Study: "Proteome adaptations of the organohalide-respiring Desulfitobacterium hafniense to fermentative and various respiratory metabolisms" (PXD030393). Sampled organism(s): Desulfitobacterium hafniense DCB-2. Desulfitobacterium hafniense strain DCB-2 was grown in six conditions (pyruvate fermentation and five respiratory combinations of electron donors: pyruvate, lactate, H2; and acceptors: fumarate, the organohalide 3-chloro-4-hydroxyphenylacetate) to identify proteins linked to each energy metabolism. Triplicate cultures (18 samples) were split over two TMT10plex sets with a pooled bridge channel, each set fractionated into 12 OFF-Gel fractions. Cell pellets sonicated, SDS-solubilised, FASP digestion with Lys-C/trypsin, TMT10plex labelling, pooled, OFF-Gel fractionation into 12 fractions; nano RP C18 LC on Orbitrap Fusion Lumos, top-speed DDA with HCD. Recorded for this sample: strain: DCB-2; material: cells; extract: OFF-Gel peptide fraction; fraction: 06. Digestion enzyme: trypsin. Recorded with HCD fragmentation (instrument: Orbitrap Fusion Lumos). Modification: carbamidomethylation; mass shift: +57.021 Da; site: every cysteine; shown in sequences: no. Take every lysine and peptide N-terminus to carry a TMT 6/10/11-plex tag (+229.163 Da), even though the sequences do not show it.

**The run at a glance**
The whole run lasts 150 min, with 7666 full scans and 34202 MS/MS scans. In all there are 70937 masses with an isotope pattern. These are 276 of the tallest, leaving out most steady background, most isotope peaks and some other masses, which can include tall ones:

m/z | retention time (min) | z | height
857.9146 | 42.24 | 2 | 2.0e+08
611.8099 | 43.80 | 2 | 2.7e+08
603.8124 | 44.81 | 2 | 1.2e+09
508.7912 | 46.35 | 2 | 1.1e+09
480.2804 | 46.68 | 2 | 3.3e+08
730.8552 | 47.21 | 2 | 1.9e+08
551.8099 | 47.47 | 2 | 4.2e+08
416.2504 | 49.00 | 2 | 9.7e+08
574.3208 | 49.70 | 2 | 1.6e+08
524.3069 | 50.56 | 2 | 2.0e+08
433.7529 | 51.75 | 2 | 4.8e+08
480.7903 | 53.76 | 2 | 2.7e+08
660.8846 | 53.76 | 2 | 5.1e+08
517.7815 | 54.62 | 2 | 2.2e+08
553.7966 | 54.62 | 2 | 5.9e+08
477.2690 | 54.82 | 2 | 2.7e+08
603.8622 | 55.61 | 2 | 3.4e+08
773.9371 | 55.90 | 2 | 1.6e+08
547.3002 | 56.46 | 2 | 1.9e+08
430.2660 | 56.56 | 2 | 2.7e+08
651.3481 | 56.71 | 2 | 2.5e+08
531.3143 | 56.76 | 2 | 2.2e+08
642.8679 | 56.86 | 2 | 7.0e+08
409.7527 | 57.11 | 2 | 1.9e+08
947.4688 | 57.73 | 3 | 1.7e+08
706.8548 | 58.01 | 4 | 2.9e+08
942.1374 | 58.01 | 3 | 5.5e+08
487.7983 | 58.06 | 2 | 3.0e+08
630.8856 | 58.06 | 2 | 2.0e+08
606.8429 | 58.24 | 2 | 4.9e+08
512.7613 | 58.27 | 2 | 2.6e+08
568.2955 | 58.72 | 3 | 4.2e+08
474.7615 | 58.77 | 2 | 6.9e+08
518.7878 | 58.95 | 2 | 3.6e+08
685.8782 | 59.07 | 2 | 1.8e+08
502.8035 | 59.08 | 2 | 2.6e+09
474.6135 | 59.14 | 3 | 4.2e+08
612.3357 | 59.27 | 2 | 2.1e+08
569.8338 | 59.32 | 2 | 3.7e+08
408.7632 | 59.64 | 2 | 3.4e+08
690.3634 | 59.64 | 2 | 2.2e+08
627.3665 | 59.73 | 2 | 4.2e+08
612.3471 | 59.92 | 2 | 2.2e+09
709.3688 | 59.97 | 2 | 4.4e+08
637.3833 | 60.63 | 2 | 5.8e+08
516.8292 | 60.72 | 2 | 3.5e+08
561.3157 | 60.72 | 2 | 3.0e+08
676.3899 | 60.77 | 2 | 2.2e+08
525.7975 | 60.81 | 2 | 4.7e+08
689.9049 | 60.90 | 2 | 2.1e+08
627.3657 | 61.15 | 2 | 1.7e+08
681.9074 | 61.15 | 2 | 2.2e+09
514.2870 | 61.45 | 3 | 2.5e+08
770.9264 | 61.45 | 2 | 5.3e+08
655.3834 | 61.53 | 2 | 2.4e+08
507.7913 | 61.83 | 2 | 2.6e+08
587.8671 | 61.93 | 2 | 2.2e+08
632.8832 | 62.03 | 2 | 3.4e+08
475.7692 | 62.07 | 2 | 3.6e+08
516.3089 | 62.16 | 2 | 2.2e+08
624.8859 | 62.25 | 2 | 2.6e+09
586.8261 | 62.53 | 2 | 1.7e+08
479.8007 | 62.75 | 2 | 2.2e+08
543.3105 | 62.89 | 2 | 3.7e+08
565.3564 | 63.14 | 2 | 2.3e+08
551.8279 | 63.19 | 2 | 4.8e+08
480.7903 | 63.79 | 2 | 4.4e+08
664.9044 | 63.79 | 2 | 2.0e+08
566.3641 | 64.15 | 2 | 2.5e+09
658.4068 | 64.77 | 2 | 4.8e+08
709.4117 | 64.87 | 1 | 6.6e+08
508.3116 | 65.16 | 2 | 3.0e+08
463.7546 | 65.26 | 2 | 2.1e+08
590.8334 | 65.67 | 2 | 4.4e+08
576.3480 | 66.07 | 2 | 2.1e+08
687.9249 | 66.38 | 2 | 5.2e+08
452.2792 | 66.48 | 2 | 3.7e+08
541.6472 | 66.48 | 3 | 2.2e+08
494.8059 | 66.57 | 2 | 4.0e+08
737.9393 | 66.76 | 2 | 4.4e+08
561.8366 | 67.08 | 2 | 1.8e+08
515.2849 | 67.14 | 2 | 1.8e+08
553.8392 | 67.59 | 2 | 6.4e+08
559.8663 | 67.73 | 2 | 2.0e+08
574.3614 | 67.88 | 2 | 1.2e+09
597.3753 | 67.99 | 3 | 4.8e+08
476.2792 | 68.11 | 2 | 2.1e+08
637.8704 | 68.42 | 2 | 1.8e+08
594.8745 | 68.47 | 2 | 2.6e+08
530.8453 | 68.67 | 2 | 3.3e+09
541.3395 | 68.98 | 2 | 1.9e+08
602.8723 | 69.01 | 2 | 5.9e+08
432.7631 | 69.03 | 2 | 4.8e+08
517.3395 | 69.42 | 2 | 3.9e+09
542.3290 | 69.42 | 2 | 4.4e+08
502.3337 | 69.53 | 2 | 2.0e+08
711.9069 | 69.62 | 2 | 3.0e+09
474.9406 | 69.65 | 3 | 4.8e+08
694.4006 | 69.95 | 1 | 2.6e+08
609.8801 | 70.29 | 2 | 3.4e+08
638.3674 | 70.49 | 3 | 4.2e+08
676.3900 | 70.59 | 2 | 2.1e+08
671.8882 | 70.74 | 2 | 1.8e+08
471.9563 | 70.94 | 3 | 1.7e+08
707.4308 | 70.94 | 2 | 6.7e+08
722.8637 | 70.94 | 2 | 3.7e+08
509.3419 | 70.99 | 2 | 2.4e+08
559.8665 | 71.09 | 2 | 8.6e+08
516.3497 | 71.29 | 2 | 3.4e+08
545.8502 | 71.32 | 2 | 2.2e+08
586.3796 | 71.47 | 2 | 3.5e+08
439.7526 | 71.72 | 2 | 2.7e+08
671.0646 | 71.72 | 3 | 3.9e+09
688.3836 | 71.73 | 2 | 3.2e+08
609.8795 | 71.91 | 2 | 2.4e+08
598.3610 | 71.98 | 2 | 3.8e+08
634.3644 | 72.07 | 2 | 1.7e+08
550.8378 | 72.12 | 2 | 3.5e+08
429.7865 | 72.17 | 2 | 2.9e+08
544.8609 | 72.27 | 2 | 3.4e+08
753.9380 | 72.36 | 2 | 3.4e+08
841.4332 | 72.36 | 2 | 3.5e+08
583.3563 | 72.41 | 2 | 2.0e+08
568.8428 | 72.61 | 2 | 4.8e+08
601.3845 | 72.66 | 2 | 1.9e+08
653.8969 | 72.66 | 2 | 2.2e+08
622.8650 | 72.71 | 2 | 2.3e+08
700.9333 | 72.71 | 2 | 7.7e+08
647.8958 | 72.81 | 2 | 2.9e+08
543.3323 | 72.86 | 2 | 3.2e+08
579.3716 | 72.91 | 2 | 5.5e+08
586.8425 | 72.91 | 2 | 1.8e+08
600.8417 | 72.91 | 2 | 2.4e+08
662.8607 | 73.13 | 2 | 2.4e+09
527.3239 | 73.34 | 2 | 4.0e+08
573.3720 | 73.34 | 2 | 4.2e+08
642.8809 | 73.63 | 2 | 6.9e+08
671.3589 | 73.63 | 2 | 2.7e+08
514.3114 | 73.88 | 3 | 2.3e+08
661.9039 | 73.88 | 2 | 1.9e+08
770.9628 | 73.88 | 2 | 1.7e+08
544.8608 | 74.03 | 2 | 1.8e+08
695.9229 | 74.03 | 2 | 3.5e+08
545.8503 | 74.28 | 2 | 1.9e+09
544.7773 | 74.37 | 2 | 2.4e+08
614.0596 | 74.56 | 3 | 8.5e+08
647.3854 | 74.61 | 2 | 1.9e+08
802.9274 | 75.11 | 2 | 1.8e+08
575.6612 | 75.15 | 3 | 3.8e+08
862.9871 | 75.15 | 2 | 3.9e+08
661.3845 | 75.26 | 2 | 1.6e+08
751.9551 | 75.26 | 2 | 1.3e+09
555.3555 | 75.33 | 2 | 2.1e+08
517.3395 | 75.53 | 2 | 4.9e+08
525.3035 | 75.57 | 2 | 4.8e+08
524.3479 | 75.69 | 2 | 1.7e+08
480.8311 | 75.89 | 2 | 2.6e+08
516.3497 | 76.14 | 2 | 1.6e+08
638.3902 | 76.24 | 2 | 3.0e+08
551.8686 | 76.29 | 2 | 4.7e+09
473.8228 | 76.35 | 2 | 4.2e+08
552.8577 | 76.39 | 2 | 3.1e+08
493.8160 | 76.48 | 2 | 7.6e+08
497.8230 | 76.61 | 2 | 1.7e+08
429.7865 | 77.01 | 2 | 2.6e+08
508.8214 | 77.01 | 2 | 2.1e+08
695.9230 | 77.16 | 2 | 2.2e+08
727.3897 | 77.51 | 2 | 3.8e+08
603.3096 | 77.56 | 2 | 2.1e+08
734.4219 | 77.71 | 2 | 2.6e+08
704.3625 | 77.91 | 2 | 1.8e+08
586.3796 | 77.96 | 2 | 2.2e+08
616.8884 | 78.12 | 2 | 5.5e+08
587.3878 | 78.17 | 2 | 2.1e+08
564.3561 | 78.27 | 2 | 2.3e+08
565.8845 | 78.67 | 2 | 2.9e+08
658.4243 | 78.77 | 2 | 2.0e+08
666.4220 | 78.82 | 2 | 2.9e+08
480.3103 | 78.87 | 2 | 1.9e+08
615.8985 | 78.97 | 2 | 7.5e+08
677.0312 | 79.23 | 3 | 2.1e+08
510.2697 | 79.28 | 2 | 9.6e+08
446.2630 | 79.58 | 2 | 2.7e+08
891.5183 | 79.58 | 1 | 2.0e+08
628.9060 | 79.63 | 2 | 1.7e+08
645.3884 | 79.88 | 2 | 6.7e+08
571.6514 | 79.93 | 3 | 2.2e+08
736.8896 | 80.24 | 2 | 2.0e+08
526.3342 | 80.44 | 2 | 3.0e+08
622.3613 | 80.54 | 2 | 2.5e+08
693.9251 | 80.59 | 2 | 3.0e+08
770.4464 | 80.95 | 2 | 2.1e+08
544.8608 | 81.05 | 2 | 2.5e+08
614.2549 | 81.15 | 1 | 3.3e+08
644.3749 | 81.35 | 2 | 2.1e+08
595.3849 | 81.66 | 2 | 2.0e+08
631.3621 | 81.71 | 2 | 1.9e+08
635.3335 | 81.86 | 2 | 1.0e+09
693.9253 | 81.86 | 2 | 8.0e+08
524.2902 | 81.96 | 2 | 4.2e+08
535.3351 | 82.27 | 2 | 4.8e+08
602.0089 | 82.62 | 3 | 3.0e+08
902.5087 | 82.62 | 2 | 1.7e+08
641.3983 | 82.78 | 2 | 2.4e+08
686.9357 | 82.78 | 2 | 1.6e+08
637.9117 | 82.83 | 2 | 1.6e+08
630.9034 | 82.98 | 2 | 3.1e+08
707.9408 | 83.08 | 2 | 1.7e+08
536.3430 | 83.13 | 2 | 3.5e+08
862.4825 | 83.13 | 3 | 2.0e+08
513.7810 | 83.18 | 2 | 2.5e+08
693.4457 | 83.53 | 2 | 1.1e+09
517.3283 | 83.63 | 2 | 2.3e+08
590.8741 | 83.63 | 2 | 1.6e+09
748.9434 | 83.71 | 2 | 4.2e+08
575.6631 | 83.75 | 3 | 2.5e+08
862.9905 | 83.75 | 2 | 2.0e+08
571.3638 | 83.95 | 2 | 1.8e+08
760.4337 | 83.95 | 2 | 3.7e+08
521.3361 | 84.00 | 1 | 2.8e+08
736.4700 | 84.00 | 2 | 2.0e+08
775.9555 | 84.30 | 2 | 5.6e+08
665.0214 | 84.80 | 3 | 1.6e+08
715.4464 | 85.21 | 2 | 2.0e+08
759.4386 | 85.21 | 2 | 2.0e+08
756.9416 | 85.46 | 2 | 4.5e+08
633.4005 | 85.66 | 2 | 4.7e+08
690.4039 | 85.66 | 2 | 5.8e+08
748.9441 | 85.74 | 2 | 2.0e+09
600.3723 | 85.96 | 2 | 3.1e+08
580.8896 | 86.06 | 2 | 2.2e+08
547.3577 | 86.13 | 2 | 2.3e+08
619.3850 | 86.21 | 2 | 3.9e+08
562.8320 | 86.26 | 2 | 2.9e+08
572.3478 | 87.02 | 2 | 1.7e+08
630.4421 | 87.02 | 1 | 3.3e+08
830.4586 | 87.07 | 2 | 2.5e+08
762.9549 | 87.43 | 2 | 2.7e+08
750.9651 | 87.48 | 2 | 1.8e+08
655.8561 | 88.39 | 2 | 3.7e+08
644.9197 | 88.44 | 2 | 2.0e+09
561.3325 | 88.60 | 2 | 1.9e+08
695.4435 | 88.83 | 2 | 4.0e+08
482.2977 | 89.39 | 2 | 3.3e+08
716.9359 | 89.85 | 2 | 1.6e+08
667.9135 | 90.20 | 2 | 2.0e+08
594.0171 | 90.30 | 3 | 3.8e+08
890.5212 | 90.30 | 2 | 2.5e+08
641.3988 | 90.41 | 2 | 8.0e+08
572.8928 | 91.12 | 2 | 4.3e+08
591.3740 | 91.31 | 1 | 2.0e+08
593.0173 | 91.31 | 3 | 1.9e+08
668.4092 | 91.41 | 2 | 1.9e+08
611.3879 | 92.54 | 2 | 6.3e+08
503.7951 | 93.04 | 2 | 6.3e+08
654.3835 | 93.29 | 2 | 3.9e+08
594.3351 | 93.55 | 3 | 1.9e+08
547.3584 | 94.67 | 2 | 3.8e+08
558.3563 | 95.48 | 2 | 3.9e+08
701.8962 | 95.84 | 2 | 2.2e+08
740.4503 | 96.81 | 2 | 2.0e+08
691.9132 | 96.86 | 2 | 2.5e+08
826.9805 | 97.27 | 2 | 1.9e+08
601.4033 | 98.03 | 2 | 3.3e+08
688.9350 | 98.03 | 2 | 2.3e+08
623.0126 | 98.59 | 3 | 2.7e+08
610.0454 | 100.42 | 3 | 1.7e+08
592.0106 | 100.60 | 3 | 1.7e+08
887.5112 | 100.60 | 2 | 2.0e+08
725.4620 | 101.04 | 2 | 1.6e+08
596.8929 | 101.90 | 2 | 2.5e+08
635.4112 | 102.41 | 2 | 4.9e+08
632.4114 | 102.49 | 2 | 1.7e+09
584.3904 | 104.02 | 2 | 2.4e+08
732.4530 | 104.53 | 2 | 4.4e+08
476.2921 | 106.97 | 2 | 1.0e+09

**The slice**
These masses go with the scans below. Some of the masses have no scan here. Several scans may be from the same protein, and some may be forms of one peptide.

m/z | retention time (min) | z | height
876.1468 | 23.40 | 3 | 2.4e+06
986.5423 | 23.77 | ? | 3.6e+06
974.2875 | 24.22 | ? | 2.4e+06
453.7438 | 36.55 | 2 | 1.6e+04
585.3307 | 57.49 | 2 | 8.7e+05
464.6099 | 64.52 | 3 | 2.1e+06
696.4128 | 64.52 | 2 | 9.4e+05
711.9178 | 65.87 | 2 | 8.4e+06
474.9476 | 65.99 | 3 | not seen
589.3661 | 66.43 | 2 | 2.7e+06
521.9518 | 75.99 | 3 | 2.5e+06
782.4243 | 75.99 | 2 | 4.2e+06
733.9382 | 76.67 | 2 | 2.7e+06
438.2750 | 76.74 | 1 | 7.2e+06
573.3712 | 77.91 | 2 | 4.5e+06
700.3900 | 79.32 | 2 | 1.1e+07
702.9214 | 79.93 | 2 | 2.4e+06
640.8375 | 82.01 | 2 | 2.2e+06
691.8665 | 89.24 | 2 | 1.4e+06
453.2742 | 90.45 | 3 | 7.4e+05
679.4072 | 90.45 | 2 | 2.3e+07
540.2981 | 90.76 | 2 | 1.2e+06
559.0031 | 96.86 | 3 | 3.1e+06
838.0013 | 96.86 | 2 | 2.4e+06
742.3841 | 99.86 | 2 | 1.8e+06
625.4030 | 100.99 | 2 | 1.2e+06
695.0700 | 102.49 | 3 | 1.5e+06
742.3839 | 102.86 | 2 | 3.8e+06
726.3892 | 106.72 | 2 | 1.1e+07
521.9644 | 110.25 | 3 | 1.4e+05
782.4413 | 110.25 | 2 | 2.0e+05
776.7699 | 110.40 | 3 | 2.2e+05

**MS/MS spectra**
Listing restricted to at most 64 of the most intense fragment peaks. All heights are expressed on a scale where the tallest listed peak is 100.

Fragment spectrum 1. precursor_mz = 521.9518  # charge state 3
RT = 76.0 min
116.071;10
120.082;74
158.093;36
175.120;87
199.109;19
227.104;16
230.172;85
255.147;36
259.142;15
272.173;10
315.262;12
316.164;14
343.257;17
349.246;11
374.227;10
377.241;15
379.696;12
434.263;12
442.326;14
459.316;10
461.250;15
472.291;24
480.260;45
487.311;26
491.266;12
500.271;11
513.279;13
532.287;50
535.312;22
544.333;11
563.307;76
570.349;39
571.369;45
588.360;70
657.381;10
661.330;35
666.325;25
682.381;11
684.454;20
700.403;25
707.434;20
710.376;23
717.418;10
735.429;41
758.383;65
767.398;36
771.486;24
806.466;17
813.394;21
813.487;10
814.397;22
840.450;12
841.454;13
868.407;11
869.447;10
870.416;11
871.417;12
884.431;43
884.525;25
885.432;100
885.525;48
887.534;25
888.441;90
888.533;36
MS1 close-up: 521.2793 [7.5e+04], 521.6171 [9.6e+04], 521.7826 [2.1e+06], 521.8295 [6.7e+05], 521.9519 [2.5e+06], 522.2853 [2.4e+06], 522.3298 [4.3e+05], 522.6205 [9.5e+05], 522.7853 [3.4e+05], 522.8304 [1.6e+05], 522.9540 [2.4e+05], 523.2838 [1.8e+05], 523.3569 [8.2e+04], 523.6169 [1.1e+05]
Peak labels:
175.120	y1 +R
461.250	y4 +GTQ
532.287	y5 +A
661.330	y6 +E
758.383	y7 +P
379.696	y7++
374.227	b2 +SG
487.311	b3 +L
588.360	b4 +T
735.429	b5 +F
806.466	b6 +A
158.093	y1-NH3
570.349	b4-H2O
717.418	b5-H2O
459.316	a3
707.434	a5
120.082	F immonium
230.172	intact tag
Possible peptides:
- SGLTFAPEAGTQR | 99%

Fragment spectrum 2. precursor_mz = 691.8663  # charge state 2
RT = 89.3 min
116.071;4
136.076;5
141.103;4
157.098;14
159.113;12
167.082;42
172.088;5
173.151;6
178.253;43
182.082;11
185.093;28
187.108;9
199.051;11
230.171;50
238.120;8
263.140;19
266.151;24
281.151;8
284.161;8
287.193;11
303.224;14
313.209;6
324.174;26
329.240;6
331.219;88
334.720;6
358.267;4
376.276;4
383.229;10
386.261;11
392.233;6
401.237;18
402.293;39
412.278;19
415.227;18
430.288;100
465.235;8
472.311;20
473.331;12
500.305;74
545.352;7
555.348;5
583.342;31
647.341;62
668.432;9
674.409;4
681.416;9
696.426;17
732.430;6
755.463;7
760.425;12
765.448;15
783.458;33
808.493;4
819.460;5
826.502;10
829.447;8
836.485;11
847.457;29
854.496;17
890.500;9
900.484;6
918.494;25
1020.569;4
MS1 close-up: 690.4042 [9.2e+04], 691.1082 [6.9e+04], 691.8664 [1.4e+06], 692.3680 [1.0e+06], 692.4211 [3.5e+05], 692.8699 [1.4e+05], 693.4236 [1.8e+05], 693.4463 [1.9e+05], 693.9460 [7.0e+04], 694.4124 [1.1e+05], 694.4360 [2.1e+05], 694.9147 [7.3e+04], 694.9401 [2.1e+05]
Peak labels:
182.082	y1 +Y
281.151	y2 +V
465.235	y4 +PS
287.193	b1 +G
401.237	b2 +N
500.305	b3 +V
647.341	b4 +M(ox)
760.425	b5 +I
847.457	b6 +S
918.494	b7 +A
263.140	y2-H2O
383.229	b2-H2O
583.342	b4-CH4SO
696.426	b5-CH4SO
783.458	b6-CH4SO
829.447	b6-H2O
854.496	b7-CH4SO
900.484	b7-H2O
472.311	a3
732.430	a5
819.460	a6
890.500	a7
266.151	internal PSV-H2O
284.161	internal PSV
136.076	Y immonium
230.171	intact tag
Possible peptides:
- GNVM(ox)ISAPSVY | 99%

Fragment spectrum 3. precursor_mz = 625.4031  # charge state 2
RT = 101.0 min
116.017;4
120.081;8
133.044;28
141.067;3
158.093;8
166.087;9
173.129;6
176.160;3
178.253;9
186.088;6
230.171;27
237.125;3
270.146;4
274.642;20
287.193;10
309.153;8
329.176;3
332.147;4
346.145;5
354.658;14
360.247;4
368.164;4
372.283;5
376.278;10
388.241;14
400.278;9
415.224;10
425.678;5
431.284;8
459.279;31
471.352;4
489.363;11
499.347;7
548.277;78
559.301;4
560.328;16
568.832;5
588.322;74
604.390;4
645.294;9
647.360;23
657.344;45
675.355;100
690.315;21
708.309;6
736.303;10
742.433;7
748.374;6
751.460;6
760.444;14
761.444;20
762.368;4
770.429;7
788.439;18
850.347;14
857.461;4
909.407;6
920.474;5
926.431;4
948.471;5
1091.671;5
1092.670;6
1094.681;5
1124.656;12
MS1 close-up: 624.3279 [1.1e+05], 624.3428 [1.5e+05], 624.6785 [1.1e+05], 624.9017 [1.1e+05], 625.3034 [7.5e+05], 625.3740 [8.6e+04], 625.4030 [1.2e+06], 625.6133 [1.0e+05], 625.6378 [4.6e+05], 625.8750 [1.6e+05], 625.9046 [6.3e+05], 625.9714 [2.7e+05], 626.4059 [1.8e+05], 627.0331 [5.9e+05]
Peak labels:
376.278	y1 +K
489.363	y2 +I
604.390	y3 +D
751.460	y4 +F
287.193	b1 +G
400.278	b2 +L
499.347	b3 +V
761.444	b5 +FD
372.283	a2
471.352	a3
120.081	F immonium
230.171	intact tag
Possible peptides:
- GLVFDIK | 90%

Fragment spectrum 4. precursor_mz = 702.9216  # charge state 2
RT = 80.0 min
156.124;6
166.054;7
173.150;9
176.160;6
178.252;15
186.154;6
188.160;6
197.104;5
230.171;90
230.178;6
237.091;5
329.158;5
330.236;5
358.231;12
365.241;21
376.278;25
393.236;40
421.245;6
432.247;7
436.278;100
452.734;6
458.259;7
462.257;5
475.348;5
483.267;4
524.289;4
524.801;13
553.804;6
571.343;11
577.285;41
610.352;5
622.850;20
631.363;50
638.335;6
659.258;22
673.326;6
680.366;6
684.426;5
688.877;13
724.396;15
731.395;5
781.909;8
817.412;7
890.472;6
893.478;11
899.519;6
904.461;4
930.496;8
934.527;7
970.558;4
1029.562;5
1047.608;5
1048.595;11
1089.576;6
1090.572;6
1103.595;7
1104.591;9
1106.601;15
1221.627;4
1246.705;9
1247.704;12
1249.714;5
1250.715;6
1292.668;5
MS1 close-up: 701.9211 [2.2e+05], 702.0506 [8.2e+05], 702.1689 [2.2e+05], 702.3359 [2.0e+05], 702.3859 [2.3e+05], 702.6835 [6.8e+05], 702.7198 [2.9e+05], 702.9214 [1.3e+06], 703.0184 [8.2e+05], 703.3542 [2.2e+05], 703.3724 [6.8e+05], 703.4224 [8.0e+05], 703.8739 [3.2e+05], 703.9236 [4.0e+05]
Peak labels:
376.278	y1 +K
475.348	y2 +V
934.527	y6
1047.608	y7 +L
358.231	b1 +Q
817.412	b5
930.496	b6 +L
1029.562	b7 +V
330.236	a1
230.171	intact tag
Possible peptides:
- QLGCELVK | 90%

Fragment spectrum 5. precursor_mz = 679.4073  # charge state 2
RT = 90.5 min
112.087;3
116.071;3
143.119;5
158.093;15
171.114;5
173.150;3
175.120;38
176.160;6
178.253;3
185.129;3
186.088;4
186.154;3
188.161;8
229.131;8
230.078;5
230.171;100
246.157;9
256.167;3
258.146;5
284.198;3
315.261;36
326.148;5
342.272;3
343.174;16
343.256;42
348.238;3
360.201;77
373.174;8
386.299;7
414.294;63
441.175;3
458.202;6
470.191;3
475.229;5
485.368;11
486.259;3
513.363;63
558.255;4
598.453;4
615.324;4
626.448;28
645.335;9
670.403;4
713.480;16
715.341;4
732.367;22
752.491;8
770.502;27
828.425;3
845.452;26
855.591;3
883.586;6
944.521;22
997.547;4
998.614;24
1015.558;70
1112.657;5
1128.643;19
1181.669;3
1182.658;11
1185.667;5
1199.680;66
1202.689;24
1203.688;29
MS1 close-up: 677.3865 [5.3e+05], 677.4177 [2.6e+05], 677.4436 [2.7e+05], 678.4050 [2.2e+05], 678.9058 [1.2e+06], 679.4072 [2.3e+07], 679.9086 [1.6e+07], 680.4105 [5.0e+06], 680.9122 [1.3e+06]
Peak labels:
175.120	y1 +R
246.157	y2 +A
360.201	y3 +N
475.229	y4 +D
645.335	y6 +GL
732.367	y7 +S
845.452	y8 +I
944.521	y9 +V
1015.558	y10 +A
343.256	b1 +I
414.294	b2 +A
513.363	b3 +V
626.448	b4 +I
713.480	b5 +S
770.502	b6 +G
883.586	b7 +L
998.614	b8 +D
1112.657	b9 +N
158.093	y1-NH3
229.131	y2-NH3
343.174	y3-NH3
458.202	y4-NH3
715.341	y7-NH3
828.425	y8-NH3
997.547	y10-H2O
752.491	b6-H2O
315.261	a1
386.299	a2
485.368	a3
598.453	a4
855.591	a7
670.403	precursor-H2O++
143.119	internal AV-CO
171.114	internal AV
186.088	internal NA
230.078	internal DN
258.146	internal ISG
284.198	internal AVI
373.174	internal SGLD
112.087	R-NH3 immonium
230.171	intact tag
Possible peptides:
- IAVISGLDNAR | 99%

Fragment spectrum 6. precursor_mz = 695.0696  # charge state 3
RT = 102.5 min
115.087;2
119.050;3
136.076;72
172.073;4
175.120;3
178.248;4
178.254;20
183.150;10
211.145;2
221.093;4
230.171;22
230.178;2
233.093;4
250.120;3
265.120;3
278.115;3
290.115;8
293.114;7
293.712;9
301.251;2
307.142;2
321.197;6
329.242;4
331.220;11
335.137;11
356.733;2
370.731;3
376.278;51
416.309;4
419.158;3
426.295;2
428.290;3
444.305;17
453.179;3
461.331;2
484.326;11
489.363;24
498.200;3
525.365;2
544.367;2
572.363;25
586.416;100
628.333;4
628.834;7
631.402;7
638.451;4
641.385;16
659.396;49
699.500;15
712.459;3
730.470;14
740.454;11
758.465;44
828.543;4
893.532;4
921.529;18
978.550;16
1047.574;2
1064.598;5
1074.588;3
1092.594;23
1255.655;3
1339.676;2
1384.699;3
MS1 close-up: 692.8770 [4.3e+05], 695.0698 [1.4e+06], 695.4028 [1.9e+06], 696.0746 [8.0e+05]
Peak labels:
376.278	y1 +K
489.363	y2 +L
586.416	y3 +P
293.712	y3++
699.500	y4 +L
828.543	y5 +E
331.220	b1 +T
444.305	b2 +I
572.363	b3 +Q
659.396	b4 +S
758.465	b5 +V
921.529	b6 +Y
978.550	b7 +G
1092.594	b8 +N
1255.655	b9 +Y
1384.699	b10 +E
426.295	b2-H2O
641.385	b4-H2O
740.454	b5-H2O
1074.588	b8-H2O
416.309	a2
544.367	a3
631.402	a4
730.470	a5
893.532	a6
1064.598	a8
172.073	internal GN
183.150	internal LP-CO
211.145	internal LP
221.093	internal YG
250.120	internal NY-CO
265.120	internal YE-CO
278.115	internal NY
293.114	internal YE
335.137	internal YGN
498.200	internal YGNY
136.076	Y immonium
230.171	intact tag
Possible peptides:
- TIQSVYGNYELPLK | 99%

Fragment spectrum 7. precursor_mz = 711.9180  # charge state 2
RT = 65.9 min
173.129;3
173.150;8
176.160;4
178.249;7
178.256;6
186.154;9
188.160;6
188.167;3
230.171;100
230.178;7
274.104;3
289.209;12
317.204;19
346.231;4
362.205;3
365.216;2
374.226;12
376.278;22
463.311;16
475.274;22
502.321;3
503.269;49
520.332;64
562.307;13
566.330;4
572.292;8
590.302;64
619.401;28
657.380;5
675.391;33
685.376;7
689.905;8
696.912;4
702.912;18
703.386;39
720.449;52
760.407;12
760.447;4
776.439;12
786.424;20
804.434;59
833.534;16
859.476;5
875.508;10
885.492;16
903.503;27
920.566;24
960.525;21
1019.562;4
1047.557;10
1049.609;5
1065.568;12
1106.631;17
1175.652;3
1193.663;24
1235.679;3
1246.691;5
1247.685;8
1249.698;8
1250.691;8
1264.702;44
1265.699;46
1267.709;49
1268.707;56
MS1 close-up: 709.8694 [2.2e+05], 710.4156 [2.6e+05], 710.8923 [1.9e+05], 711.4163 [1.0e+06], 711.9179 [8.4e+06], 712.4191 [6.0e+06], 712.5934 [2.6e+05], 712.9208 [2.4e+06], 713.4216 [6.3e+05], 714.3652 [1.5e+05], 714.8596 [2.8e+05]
Peak labels:
376.278	y1 +K
463.311	y2 +S
520.332	y3 +G
619.401	y4 +V
720.449	y5 +T
833.534	y6 +I
920.566	y7 +S
1049.609	y8 +E
1106.631	y9 +G
317.204	b1 +S
374.226	b2 +G
503.269	b3 +E
590.302	b4 +S
703.386	b5 +I
804.434	b6 +T
903.503	b7 +V
960.525	b8 +G
1047.557	b9 +S
502.321	y3-H2O
572.292	b4-H2O
685.376	b5-H2O
786.424	b6-H2O
885.492	b7-H2O
289.209	a1
346.231	a2
475.274	a3
562.307	a4
675.391	a5
776.439	a6
875.508	a7
1019.562	a9
702.912	precursor-H2O++
274.104	internal GES
230.171	intact tag
Possible peptides:
- SGESITVGSK | 99%

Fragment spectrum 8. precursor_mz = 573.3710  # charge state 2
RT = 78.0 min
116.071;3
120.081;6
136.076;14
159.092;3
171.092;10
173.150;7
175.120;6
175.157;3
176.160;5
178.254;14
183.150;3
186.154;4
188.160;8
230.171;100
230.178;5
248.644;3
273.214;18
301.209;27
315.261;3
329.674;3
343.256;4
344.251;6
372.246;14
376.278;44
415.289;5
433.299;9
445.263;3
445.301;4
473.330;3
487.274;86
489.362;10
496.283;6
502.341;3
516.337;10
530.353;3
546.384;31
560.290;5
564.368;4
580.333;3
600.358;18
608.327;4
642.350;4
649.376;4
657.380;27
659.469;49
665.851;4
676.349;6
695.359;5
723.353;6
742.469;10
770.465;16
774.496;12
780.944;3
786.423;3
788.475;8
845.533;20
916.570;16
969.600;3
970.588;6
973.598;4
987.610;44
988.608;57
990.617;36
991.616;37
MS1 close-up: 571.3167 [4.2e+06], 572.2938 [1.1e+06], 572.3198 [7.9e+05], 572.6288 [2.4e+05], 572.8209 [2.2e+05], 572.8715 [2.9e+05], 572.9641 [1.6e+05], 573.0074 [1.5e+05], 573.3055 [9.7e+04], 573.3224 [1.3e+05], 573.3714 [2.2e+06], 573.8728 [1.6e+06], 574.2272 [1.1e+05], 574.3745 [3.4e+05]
Peak labels:
376.278	y1 +K
489.362	y2 +L
546.384	y3 +G
659.469	y4 +L
774.496	y5 +D
845.533	y6 +A
301.209	b1 +A
372.246	b2 +A
487.274	b3 +D
600.358	b4 +L
657.380	b5 +G
770.465	b6 +L
273.214	a1
344.251	a2
742.469	a6
564.368	precursor-H2O++
230.171	intact tag
Possible peptides:
- AADLGLK | 99%

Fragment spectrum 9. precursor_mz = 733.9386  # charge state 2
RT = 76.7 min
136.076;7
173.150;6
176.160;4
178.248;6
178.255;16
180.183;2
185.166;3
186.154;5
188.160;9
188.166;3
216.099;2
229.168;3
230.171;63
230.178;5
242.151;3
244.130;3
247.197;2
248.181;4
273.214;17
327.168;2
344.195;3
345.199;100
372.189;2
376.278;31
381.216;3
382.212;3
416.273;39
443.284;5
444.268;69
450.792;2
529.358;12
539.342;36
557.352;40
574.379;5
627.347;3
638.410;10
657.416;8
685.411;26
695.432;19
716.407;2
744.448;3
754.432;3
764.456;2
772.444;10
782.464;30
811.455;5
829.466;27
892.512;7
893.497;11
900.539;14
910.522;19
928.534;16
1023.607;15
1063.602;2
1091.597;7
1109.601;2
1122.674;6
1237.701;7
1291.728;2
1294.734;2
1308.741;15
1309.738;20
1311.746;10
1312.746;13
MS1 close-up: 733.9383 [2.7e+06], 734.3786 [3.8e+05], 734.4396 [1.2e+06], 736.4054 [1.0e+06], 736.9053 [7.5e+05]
Peak labels:
376.278	y1 +K
539.342	y2 +Y
638.410	y3 +V
695.432	y4 +G
782.464	y5 +S
910.522	y6 +Q
1023.607	y7 +I
1122.674	y8 +V
345.199	b1 +D
444.268	b2 +V
557.352	b3 +I
685.411	b4 +Q
772.444	b5 +S
829.466	b6 +G
928.534	b7 +V
1091.597	b8 +Y
764.456	y5-H2O
892.512	y6-H2O
893.497	y6-NH3
754.432	b5-H2O
811.455	b6-H2O
416.273	a2
529.358	a3
657.416	a4
744.448	a5
900.539	a7
1063.602	a8
216.099	internal QS
242.151	internal IQ
244.130	internal SGV
372.189	internal QSGV
136.076	Y immonium
230.171	intact tag
Possible peptides:
- DVIQSGVYK | 99%

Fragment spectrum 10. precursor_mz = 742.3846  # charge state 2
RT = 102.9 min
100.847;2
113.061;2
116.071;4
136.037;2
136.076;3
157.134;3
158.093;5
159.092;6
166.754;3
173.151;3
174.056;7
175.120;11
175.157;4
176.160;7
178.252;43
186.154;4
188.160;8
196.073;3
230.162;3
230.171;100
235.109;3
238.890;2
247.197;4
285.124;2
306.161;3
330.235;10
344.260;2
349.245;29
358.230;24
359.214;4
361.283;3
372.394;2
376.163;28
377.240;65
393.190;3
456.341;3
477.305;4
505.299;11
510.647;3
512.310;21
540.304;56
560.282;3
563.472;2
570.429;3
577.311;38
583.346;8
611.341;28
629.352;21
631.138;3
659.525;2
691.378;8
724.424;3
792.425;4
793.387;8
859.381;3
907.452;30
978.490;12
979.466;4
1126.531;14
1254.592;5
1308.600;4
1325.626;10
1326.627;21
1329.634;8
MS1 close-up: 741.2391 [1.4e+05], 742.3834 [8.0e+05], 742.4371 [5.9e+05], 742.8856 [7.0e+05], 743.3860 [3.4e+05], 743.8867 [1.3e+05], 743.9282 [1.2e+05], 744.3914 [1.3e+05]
Peak labels:
175.120	y1 +R
393.190	y2 +W(diox)
577.311	y4 +AI
793.387	y6 +TD
979.466	y7 +W
1126.531	y8 +F
358.230	b1 +Q
505.299	b2 +F
691.378	b3 +W
792.425	b4 +T
907.452	b5 +D
978.490	b6 +A
158.093	y1-NH3
376.163	y2-NH3
560.282	y4-NH3
330.235	a1
477.305	a2
159.092	W immonium
230.171	intact tag
Possible peptides:
- QFWTDAIW(diox)R | 90%

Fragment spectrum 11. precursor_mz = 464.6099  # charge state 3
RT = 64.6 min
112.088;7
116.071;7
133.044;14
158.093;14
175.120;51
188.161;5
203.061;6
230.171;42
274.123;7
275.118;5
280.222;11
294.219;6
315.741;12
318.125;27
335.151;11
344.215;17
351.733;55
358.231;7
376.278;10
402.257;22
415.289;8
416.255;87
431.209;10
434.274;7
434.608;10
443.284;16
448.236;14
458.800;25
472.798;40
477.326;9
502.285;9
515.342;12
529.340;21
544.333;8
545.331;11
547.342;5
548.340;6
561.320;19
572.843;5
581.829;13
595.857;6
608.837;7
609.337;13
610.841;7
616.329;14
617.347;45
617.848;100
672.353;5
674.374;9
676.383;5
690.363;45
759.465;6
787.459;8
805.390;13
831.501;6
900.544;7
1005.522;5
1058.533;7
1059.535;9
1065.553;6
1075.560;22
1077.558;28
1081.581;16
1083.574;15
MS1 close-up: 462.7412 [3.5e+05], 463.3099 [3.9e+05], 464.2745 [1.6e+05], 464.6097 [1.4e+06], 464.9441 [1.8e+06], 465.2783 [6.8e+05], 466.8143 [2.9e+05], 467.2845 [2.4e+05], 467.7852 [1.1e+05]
Peak labels:
175.120	y1 +R
335.151	y2 +C
448.236	y3 +L
561.320	y4 +I
690.363	y5 +E
805.390	y6 +D
294.219	b1++ +K
351.733	b2++ +D
831.501	b3 +E
416.255	b3++
472.798	b4++ +I
529.340	b5++ +L
158.093	y1-NH3
318.125	y2-NH3
431.209	y3-NH3
672.353	y5-H2O
112.088	R-NH3 immonium
133.044	C(cam) immonium
230.171	intact tag
Possible peptides:
- KDEILCR | 99%

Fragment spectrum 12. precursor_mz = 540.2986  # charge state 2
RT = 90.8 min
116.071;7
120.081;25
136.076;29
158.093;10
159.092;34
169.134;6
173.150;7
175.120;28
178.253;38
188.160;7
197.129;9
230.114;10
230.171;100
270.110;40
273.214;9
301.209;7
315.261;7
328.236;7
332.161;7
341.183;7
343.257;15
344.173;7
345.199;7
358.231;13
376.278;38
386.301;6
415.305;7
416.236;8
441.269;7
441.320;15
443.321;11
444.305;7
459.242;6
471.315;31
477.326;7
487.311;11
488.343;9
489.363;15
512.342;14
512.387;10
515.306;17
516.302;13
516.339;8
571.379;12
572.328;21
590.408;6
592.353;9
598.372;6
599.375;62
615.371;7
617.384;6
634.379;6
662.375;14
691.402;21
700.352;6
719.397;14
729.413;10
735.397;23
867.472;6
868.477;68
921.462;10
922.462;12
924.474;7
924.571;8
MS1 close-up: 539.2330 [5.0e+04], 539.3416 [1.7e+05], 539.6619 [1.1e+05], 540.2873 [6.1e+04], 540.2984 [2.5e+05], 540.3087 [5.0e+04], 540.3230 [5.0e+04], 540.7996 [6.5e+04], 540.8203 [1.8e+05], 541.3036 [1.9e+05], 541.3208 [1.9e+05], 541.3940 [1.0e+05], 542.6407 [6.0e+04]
Peak labels:
175.120	y1 +R
735.397	y6
345.199	b1 +D
515.306	b3 +GL
572.328	b4 +G
719.397	b5 +F
158.093	y1-NH3
344.173	y2-NH3
487.311	a3
691.402	a5
120.081	F immonium
159.092	W immonium
230.171	intact tag
Possible peptides:
- DGLGFWR | 65%
- something unlisted | 35%
Apparently also in the isolation window: NTAVNWLDTK (3+, m/z 540.65): y1 376.278, y2 477.326, b3 516.302, y3 592.353, b4 615.371, b5 729.413

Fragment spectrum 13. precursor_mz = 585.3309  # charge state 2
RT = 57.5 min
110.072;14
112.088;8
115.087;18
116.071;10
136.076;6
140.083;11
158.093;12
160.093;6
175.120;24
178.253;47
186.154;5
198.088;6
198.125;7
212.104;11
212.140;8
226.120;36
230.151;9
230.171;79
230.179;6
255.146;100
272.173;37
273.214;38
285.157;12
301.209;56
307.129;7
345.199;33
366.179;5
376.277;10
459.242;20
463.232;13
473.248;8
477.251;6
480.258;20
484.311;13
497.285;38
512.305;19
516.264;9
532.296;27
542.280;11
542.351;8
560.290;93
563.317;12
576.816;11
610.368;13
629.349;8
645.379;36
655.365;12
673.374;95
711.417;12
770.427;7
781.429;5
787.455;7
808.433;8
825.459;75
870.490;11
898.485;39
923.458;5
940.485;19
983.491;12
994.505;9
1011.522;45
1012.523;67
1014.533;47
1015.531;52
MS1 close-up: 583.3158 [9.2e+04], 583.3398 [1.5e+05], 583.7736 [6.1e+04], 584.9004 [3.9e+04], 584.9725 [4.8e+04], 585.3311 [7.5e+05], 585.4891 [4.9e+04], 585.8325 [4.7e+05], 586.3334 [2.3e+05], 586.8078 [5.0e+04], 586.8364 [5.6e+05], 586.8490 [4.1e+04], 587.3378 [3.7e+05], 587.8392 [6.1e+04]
Peak labels:
175.120	y1 +R
272.173	y2 +P
497.285	y4 +PQ
610.368	y5 +L
711.417	y6 +T
825.459	y7 +N
345.199	b1 +D
459.242	b2 +N
560.290	b3 +T
673.374	b4 +L
770.427	b5 +P
898.485	b6 +Q
158.093	y1-NH3
255.146	y2-NH3
480.258	y4-NH3
808.433	y7-NH3
542.280	b3-H2O
655.365	b4-H2O
532.296	a3
645.379	a4
870.490	a6
576.816	precursor-NH3++
198.125	internal PQ-CO
226.120	internal PQ
112.088	R-NH3 immonium
230.171	intact tag
Possible peptides:
- DNTLPQPR | 99%

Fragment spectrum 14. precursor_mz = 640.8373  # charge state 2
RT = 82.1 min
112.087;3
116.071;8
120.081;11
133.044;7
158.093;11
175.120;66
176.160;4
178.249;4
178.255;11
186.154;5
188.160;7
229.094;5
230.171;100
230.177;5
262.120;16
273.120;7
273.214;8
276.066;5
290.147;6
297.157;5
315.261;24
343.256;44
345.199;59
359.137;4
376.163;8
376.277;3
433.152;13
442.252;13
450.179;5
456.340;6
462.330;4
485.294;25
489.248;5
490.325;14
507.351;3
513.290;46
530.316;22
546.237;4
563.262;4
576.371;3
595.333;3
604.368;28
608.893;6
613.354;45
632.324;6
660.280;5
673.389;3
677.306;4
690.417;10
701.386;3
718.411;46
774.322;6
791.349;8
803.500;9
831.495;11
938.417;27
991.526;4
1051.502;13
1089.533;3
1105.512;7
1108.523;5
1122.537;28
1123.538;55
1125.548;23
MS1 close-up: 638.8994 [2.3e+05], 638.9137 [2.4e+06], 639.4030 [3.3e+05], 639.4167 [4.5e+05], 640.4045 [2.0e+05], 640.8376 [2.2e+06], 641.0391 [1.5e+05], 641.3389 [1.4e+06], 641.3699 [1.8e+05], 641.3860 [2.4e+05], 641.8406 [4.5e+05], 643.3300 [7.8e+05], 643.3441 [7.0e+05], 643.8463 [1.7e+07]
Peak labels:
175.120	y1 +R
290.147	y2 +D
450.179	y3 +C
563.262	y4 +I
677.306	y5 +N
791.349	y6 +N
938.417	y7 +F
343.256	b1 +L
490.325	b2 +F
604.368	b3 +N
718.411	b4 +N
831.495	b5 +I
991.526	b6 +C
158.093	y1-NH3
273.120	y2-NH3
433.152	y3-NH3
546.237	y4-NH3
660.280	y5-NH3
774.322	y6-NH3
701.386	b4-NH3
1089.533	b7-NH3
315.261	a1
462.330	a2
576.371	a3
690.417	a4
803.500	a5
632.324	precursor-NH3++
376.163	internal FNN
489.248	internal FNNI
112.087	R-NH3 immonium
120.081	F immonium
133.044	C(cam) immonium
230.171	intact tag
Possible peptides:
- LFNNICDR | 99%

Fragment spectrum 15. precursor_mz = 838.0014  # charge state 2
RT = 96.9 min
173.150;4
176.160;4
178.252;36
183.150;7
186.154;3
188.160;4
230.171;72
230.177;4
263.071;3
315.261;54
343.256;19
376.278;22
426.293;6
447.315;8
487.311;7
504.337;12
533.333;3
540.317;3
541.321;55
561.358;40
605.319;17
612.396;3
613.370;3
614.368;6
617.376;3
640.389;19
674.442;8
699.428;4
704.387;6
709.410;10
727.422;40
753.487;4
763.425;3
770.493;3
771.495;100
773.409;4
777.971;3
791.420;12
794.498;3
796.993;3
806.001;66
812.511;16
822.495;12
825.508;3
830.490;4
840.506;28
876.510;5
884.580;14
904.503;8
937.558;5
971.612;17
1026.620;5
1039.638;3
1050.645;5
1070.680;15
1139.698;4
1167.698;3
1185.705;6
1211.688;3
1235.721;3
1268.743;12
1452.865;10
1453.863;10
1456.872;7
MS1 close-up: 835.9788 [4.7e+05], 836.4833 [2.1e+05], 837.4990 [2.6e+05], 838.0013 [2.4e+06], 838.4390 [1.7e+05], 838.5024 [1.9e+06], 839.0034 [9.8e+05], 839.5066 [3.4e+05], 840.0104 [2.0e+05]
Peak labels:
376.278	y1 +K
447.315	y2 +A
504.337	y3 +G
561.358	y4 +G
674.442	y5 +I
771.495	y6 +P
884.580	y7 +L
971.612	y8 +S
1070.680	y9 +V
1185.705	y10 +D
343.256	b1 +I
605.319	b3 +M(ox)D
704.387	b4 +V
791.420	b5 +S
904.503	b6 +L
487.311	y3-NH3
1167.698	y10-H2O
1268.743	y11-CH4SO
426.293	b2-CH4SO
541.321	b3-CH4SO
640.389	b4-CH4SO
727.422	b5-CH4SO
773.409	b5-H2O
840.506	b6-CH4SO
937.558	b7-CH4SO
1050.645	b8-CH4SO
1235.721	b11-CH4SO
315.261	a1
763.425	a5
876.510	a6
806.001	precursor-CH4SO++
263.071	internal M(ox)D
230.171	intact tag
Possible peptides:
- IM(ox)DVSLPIGGAK | 99%

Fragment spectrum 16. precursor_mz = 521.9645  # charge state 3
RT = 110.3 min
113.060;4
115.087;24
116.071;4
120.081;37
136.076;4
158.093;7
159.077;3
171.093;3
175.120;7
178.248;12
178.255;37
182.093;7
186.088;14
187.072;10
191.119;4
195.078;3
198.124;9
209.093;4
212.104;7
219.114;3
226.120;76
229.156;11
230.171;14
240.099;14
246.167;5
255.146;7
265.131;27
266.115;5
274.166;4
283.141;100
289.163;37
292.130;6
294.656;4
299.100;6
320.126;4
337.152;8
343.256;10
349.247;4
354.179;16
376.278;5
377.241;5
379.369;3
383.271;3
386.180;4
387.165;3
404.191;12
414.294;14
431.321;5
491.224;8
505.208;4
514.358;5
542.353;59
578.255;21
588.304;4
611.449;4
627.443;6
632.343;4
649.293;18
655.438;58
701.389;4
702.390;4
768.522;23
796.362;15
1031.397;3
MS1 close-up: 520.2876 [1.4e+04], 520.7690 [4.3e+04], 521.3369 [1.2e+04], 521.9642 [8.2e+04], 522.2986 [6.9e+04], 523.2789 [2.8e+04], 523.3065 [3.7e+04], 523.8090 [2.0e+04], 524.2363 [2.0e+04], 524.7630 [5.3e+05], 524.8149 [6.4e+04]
Peak labels:
175.120	y1 +R
289.163	y3 +GG
404.191	y4 +N(deam)
491.224	y5 +S
578.255	y6 +S
649.293	y7 +A
796.362	y8 +F
343.256	b1 +L
414.294	b2 +A
542.353	b3 +Q
655.438	b4 +L
768.522	b5 +L
158.093	y1-NH3
386.180	y4-H2O
387.165	y4-NH3
514.358	a3
627.443	a4
120.081	F immonium
230.171	intact tag
Possible peptides:
- LAQLLFASSN(deam)GGR | 99%

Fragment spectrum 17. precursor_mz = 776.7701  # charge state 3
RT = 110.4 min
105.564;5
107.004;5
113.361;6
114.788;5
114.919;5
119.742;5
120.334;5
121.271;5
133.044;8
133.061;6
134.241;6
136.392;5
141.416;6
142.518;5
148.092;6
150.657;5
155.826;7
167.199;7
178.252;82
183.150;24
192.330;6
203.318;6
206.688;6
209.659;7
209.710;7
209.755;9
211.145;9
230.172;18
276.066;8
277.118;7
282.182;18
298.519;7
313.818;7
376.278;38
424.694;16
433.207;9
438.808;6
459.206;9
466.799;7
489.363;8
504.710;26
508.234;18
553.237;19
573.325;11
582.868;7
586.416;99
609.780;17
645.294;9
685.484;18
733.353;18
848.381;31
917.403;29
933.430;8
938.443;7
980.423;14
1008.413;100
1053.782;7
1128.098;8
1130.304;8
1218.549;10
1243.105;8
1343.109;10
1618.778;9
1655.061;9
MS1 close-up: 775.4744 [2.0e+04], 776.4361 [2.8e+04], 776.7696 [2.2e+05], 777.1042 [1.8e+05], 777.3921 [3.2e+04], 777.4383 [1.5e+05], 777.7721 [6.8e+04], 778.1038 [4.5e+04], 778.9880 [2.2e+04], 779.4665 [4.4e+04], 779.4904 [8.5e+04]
Peak labels:
376.278	y1 +K
489.363	y2 +L
586.416	y3 +P
685.484	y4 +V
573.325	b3 +QNT
733.353	b4 +C
848.381	b5 +D
1008.413	b6 +C
1218.549	b8 +PL
980.423	a6
282.182	internal PLA
133.044	C(cam) immonium
230.172	intact tag
Possible peptides:
- QNTCDCPLAAAVIVPLK | 99%

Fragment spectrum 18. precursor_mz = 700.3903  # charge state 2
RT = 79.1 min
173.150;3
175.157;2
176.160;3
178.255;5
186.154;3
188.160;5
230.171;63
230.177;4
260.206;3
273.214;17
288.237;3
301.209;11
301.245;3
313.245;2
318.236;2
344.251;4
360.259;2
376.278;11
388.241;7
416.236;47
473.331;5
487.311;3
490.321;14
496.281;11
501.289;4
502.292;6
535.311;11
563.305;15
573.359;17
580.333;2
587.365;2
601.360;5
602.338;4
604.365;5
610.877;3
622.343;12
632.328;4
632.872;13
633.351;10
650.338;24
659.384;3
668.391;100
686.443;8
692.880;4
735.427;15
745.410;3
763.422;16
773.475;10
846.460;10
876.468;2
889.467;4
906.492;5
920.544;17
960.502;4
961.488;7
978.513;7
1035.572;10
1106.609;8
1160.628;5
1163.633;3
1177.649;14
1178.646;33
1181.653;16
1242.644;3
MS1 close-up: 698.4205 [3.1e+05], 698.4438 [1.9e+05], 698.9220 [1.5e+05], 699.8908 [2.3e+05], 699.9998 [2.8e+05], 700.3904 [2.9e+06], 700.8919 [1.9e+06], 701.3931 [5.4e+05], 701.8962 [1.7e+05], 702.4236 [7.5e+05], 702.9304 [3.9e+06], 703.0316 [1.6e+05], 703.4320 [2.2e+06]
Peak labels:
376.278	y1 +K
490.321	y2 +N
301.209	b1 +A
416.236	b2 +D
563.305	b3 +F
650.338	b4 +S
763.422	b5 +L
573.359	y3-CH4SO
686.443	y4-CH4SO
773.475	y5-CH4SO
920.544	y6-CH4SO
1035.572	y7-CH4SO
632.328	b4-H2O
745.410	b5-H2O
846.460	b6-CH4SO
960.502	b7-CH4SO
273.214	a1
388.241	a2
535.311	a3
622.343	a4
735.427	a5
668.391	precursor-CH4SO++
230.171	intact tag
Possible peptides:
- ADFSLM(ox)NK | 99%

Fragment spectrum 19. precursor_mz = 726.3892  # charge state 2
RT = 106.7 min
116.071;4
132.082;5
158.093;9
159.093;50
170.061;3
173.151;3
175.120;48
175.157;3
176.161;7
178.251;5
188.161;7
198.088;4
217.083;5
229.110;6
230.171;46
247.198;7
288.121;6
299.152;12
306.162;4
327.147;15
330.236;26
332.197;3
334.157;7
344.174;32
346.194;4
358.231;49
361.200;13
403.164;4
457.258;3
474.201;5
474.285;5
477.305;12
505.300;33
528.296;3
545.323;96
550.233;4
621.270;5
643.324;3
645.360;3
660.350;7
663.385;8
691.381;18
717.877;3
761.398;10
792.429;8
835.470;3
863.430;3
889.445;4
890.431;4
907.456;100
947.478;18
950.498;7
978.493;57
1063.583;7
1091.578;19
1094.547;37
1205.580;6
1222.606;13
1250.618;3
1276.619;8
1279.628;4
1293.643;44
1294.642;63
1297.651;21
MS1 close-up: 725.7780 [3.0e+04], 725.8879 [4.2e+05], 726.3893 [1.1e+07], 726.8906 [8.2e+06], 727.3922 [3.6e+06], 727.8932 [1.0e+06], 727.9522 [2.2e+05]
Against scan 10, this peptide measures about 31.99 Da lighter. The peaks in common include scan 10's b1, b2, b3, b4, b5, b6 and y1. Shifted by that mass: scan 10's y2 to 361.200, y4 to 545.323, y6 to 761.398, y7 to 947.478, y8 to 1094.547.
Peak labels:
175.120	y1 +R
361.200	y2 +W
474.285	y3 +I
545.323	y4 +A
660.350	y5 +D
761.398	y6 +T
947.478	y7 +W
1094.547	y8 +F
358.231	b1 +Q
505.300	b2 +F
691.381	b3 +W
792.429	b4 +T
907.456	b5 +D
978.493	b6 +A
1091.578	b7 +I
158.093	y1-NH3
344.174	y2-NH3
457.258	y3-NH3
528.296	y4-NH3
643.324	y5-NH3
889.445	b5-H2O
890.431	b5-NH3
330.236	a1
477.305	a2
663.385	a3
950.498	a6
1063.583	a7
717.877	precursor-NH3++
217.083	internal TD
288.121	internal TDA
306.162	internal FW-CO
334.157	internal FW
403.164	internal WTD
474.201	internal WTDA
550.233	internal FWTD
159.093	W immonium
230.171	intact tag
Possible peptides:
- QFWTDAIWR | 99%

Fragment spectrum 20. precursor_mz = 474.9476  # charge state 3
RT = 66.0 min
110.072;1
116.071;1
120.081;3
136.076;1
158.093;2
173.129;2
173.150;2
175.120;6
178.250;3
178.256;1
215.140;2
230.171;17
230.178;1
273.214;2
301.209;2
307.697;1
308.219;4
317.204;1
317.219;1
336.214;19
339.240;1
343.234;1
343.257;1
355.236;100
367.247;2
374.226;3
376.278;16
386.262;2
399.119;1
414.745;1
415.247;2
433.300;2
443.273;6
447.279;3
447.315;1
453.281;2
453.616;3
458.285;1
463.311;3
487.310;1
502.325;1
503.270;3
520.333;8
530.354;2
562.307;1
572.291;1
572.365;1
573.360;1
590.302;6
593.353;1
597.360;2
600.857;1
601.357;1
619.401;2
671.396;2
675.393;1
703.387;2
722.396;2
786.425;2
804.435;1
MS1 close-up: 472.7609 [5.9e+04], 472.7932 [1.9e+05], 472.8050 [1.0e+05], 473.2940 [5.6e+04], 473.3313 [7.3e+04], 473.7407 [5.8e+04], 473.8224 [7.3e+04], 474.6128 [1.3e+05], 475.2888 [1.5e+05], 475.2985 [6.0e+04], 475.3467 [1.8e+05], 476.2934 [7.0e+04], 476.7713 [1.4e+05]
Same neutral mass as scan 7, in a different charge state and at about the same time. The peaks in common include scan 7's b3, b4, b5, b6, y1, y2, y3 and y4.
Peak labels:
376.278	y1 +K
463.311	y2 +S
520.333	y3 +G
619.401	y4 +V
317.204	b1 +S
374.226	b2 +G
503.270	b3 +E
590.302	b4 +S
703.387	b5 +I
804.435	b6 +T
502.325	y3-H2O
572.291	b4-H2O
786.425	b6-H2O
562.307	a4
675.393	a5
230.171	intact tag
Possible peptides:
- SGESITVGSK | 99%

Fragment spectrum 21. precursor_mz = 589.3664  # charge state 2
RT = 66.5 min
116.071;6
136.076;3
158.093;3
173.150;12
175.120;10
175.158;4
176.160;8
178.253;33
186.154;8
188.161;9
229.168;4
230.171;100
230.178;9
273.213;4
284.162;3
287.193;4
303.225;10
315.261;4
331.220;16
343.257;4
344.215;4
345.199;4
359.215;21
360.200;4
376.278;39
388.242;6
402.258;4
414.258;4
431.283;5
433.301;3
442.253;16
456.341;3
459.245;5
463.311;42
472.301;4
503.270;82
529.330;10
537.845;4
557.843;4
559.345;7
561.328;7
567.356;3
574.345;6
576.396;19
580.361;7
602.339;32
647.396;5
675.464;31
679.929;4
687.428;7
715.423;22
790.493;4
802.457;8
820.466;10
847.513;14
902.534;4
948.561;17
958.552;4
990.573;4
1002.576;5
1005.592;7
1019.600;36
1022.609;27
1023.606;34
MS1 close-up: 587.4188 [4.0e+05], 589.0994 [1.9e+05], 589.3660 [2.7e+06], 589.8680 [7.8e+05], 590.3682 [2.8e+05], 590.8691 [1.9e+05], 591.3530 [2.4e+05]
Peak labels:
376.278	y1 +K
463.311	y2 +S
576.396	y3 +I
675.464	y4 +V
790.493	y5 +D
847.513	y6 +G
331.220	b1 +T
388.242	b2 +G
503.270	b3 +D
602.339	b4 +V
715.423	b5 +I
802.457	b6 +S
303.225	a1
574.345	a4
687.428	a5
580.361	precursor-H2O++
230.171	intact tag
Possible peptides:
- TGDVISK | 99%

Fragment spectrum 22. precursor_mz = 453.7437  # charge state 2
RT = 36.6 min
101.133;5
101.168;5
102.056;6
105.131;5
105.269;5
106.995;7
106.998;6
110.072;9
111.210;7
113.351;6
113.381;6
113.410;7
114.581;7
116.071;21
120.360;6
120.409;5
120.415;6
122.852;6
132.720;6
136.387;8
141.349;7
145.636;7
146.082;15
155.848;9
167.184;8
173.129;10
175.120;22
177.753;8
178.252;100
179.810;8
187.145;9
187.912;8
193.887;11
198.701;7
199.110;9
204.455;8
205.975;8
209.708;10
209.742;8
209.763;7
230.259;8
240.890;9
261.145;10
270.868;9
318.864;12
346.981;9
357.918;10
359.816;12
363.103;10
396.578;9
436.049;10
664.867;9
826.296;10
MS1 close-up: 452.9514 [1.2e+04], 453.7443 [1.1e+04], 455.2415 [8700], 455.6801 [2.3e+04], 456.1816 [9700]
Peak labels: nothing assigned
Possible peptides: no confident match

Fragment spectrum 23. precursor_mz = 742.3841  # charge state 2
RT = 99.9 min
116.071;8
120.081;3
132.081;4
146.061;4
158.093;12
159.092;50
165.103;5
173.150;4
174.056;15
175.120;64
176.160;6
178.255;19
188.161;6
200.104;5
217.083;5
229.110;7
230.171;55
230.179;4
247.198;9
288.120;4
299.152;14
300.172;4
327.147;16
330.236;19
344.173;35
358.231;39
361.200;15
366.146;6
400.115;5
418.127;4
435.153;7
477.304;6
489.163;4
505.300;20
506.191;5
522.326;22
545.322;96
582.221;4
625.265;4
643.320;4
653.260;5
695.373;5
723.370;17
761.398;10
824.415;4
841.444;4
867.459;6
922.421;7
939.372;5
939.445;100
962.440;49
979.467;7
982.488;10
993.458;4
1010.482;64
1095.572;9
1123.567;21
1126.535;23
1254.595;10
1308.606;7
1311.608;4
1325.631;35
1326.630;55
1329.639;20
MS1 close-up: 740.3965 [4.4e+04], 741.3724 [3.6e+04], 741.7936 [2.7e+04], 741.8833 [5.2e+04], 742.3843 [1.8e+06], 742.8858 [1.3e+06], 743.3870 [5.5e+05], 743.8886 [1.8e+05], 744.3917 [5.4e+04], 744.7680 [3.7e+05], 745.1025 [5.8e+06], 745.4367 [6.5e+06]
Same precursor as scan 10, but 3 min earlier. A modification may sit on another residue here, which would move the fragments between the two sites. The peaks in common include that scan's b1, b2, y1, y7 and y8.
Peak labels:
175.120	y1 +R
361.200	y2 +W
545.322	y4 +AI
761.398	y6 +TD
979.467	y7 +W(diox)
1126.535	y8 +F
358.231	b1 +Q
505.300	b2 +F
723.370	b3 +W(diox)
824.415	b4 +T
939.445	b5 +D
1010.482	b6 +A
1123.567	b7 +I
158.093	y1-NH3
344.173	y2-NH3
643.320	y5-NH3
962.440	y7-NH3
922.421	b5-NH3
993.458	b6-NH3
330.236	a1
477.304	a2
695.373	a3
982.488	a6
1095.572	a7
217.083	internal TD
288.120	internal TDA
300.172	internal IW
366.146	internal FW(diox)
435.153	internal W(diox)TD
506.191	internal W(diox)TDA
582.221	internal FW(diox)TD
120.081	F immonium
159.092	W immonium
230.171	intact tag
Possible peptides:
- QFW(diox)TDAIWR | 90%

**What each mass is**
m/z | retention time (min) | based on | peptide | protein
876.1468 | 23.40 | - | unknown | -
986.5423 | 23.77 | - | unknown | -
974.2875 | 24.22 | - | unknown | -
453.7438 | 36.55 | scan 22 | unknown | -
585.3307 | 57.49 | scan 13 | DNTLPQPR | Serine-type D-Ala-D-Ala carboxypeptidase (B8FWF9)
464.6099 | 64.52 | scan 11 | KDEILCR | Radical SAM domain protein (B8FTT8)
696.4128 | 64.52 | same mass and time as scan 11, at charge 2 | KDEILCR | Radical SAM domain protein (B8FTT8)
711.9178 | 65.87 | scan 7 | SGESITVGSK | Substrate-binding region of ABC-type glycine betaine transport system (B8FXA7)
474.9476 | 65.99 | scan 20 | SGESITVGSK | Substrate-binding region of ABC-type glycine betaine transport system (B8FXA7)
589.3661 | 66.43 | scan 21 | TGDVISK | Cupin 2 conserved barrel domain protein (B8FPG5)
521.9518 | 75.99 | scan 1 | SGLTFAPEAGTQR | Radical SAM domain protein (B8FUS6)
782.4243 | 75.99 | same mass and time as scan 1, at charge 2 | SGLTFAPEAGTQR | Radical SAM domain protein (B8FUS6)
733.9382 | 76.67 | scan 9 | DVIQSGVYK | histidine kinase (B8G277)
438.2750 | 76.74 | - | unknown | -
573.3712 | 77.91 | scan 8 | AADLGLK | Serine-type D-Ala-D-Ala carboxypeptidase (B8FWF9)
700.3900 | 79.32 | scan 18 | ADFSLM(ox)NK | Proteinase inhibitor I4 serpin (B8G0U4)
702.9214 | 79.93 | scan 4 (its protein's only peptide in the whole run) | QLGCELVK | rsgA (rests on one peptide)
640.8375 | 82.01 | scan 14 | LFNNICDR | Radical SAM domain protein (B8FTT8)
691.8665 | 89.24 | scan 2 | GNVM(ox)ISAPSVY | Proteinase inhibitor I4 serpin (B8G0U4)
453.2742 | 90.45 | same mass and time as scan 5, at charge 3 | IAVISGLDNAR | Hydrogenase, Fe-only (B8FXM1)
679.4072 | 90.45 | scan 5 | IAVISGLDNAR | Hydrogenase, Fe-only (B8FXM1)
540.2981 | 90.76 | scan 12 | DGLGFWR (uncertain) | Methylated-DNA--protein-cysteine methyltransferase (B8G271), if the peptide is right
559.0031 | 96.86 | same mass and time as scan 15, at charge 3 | IM(ox)DVSLPIGGAK | Radical SAM domain protein (B8FTT8)
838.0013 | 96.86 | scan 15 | IM(ox)DVSLPIGGAK | Radical SAM domain protein (B8FTT8)
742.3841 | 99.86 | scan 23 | QFW(diox)TDAIWR | Iron-sulfur cluster carrier protein (B8FRB0)
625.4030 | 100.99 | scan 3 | GLVFDIK | Cupin 2 conserved barrel domain protein (B8FPG5)
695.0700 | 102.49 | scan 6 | TIQSVYGNYELPLK | Hydrogenase, Fe-only (B8FXM1)
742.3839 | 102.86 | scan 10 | QFWTDAIW(diox)R | Iron-sulfur cluster carrier protein (B8FRB0)
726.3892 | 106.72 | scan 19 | QFWTDAIWR | Iron-sulfur cluster carrier protein (B8FRB0)
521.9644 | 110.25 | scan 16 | LAQLLFASSN(deam)GGR | Transcriptional regulator, Crp/Fnr family (B8FP34)
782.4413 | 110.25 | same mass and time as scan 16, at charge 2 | LAQLLFASSN(deam)GGR | Transcriptional regulator, Crp/Fnr family (B8FP34)
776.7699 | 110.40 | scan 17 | QNTCDCPLAAAVIVPLK | histidine kinase (B8G277)

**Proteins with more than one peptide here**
- Scans 2 and 18: 2 peptides of Proteinase inhibitor I4 serpin (Dhaf_0296, B8G0U4). These scans cover residues 75-85 and 340-347 of its 423 residues.
- Scans 3 and 21: 2 peptides of Cupin 2 conserved barrel domain protein (Dhaf_1644, B8FPG5). These scans cover residues 84-90 and 136-142 of its 154 residues.
- Scans 5 and 6: 2 peptides of Hydrogenase, Fe-only (Dhaf_4621, B8FXM1). These scans cover residues 97-110 and 406-416 of its 527 residues.
- Scans 8 and 13: 2 peptides of Serine-type D-Ala-D-Ala carboxypeptidase (Dhaf_2745, B8FWF9). These scans cover residues 149-155 and 315-322 of its 423 residues.
- Scans 9 and 17: 2 peptides of histidine kinase (Dhaf_1339, B8G277). These scans cover residues 127-135 and 148-164 of its 426 residues.
- Scans 11, 14 and 15: 3 peptides of Radical SAM domain protein (Dhaf_4172, B8FTT8). These scans cover residues 185-196, 201-208 and 329-335 of its 338 residues.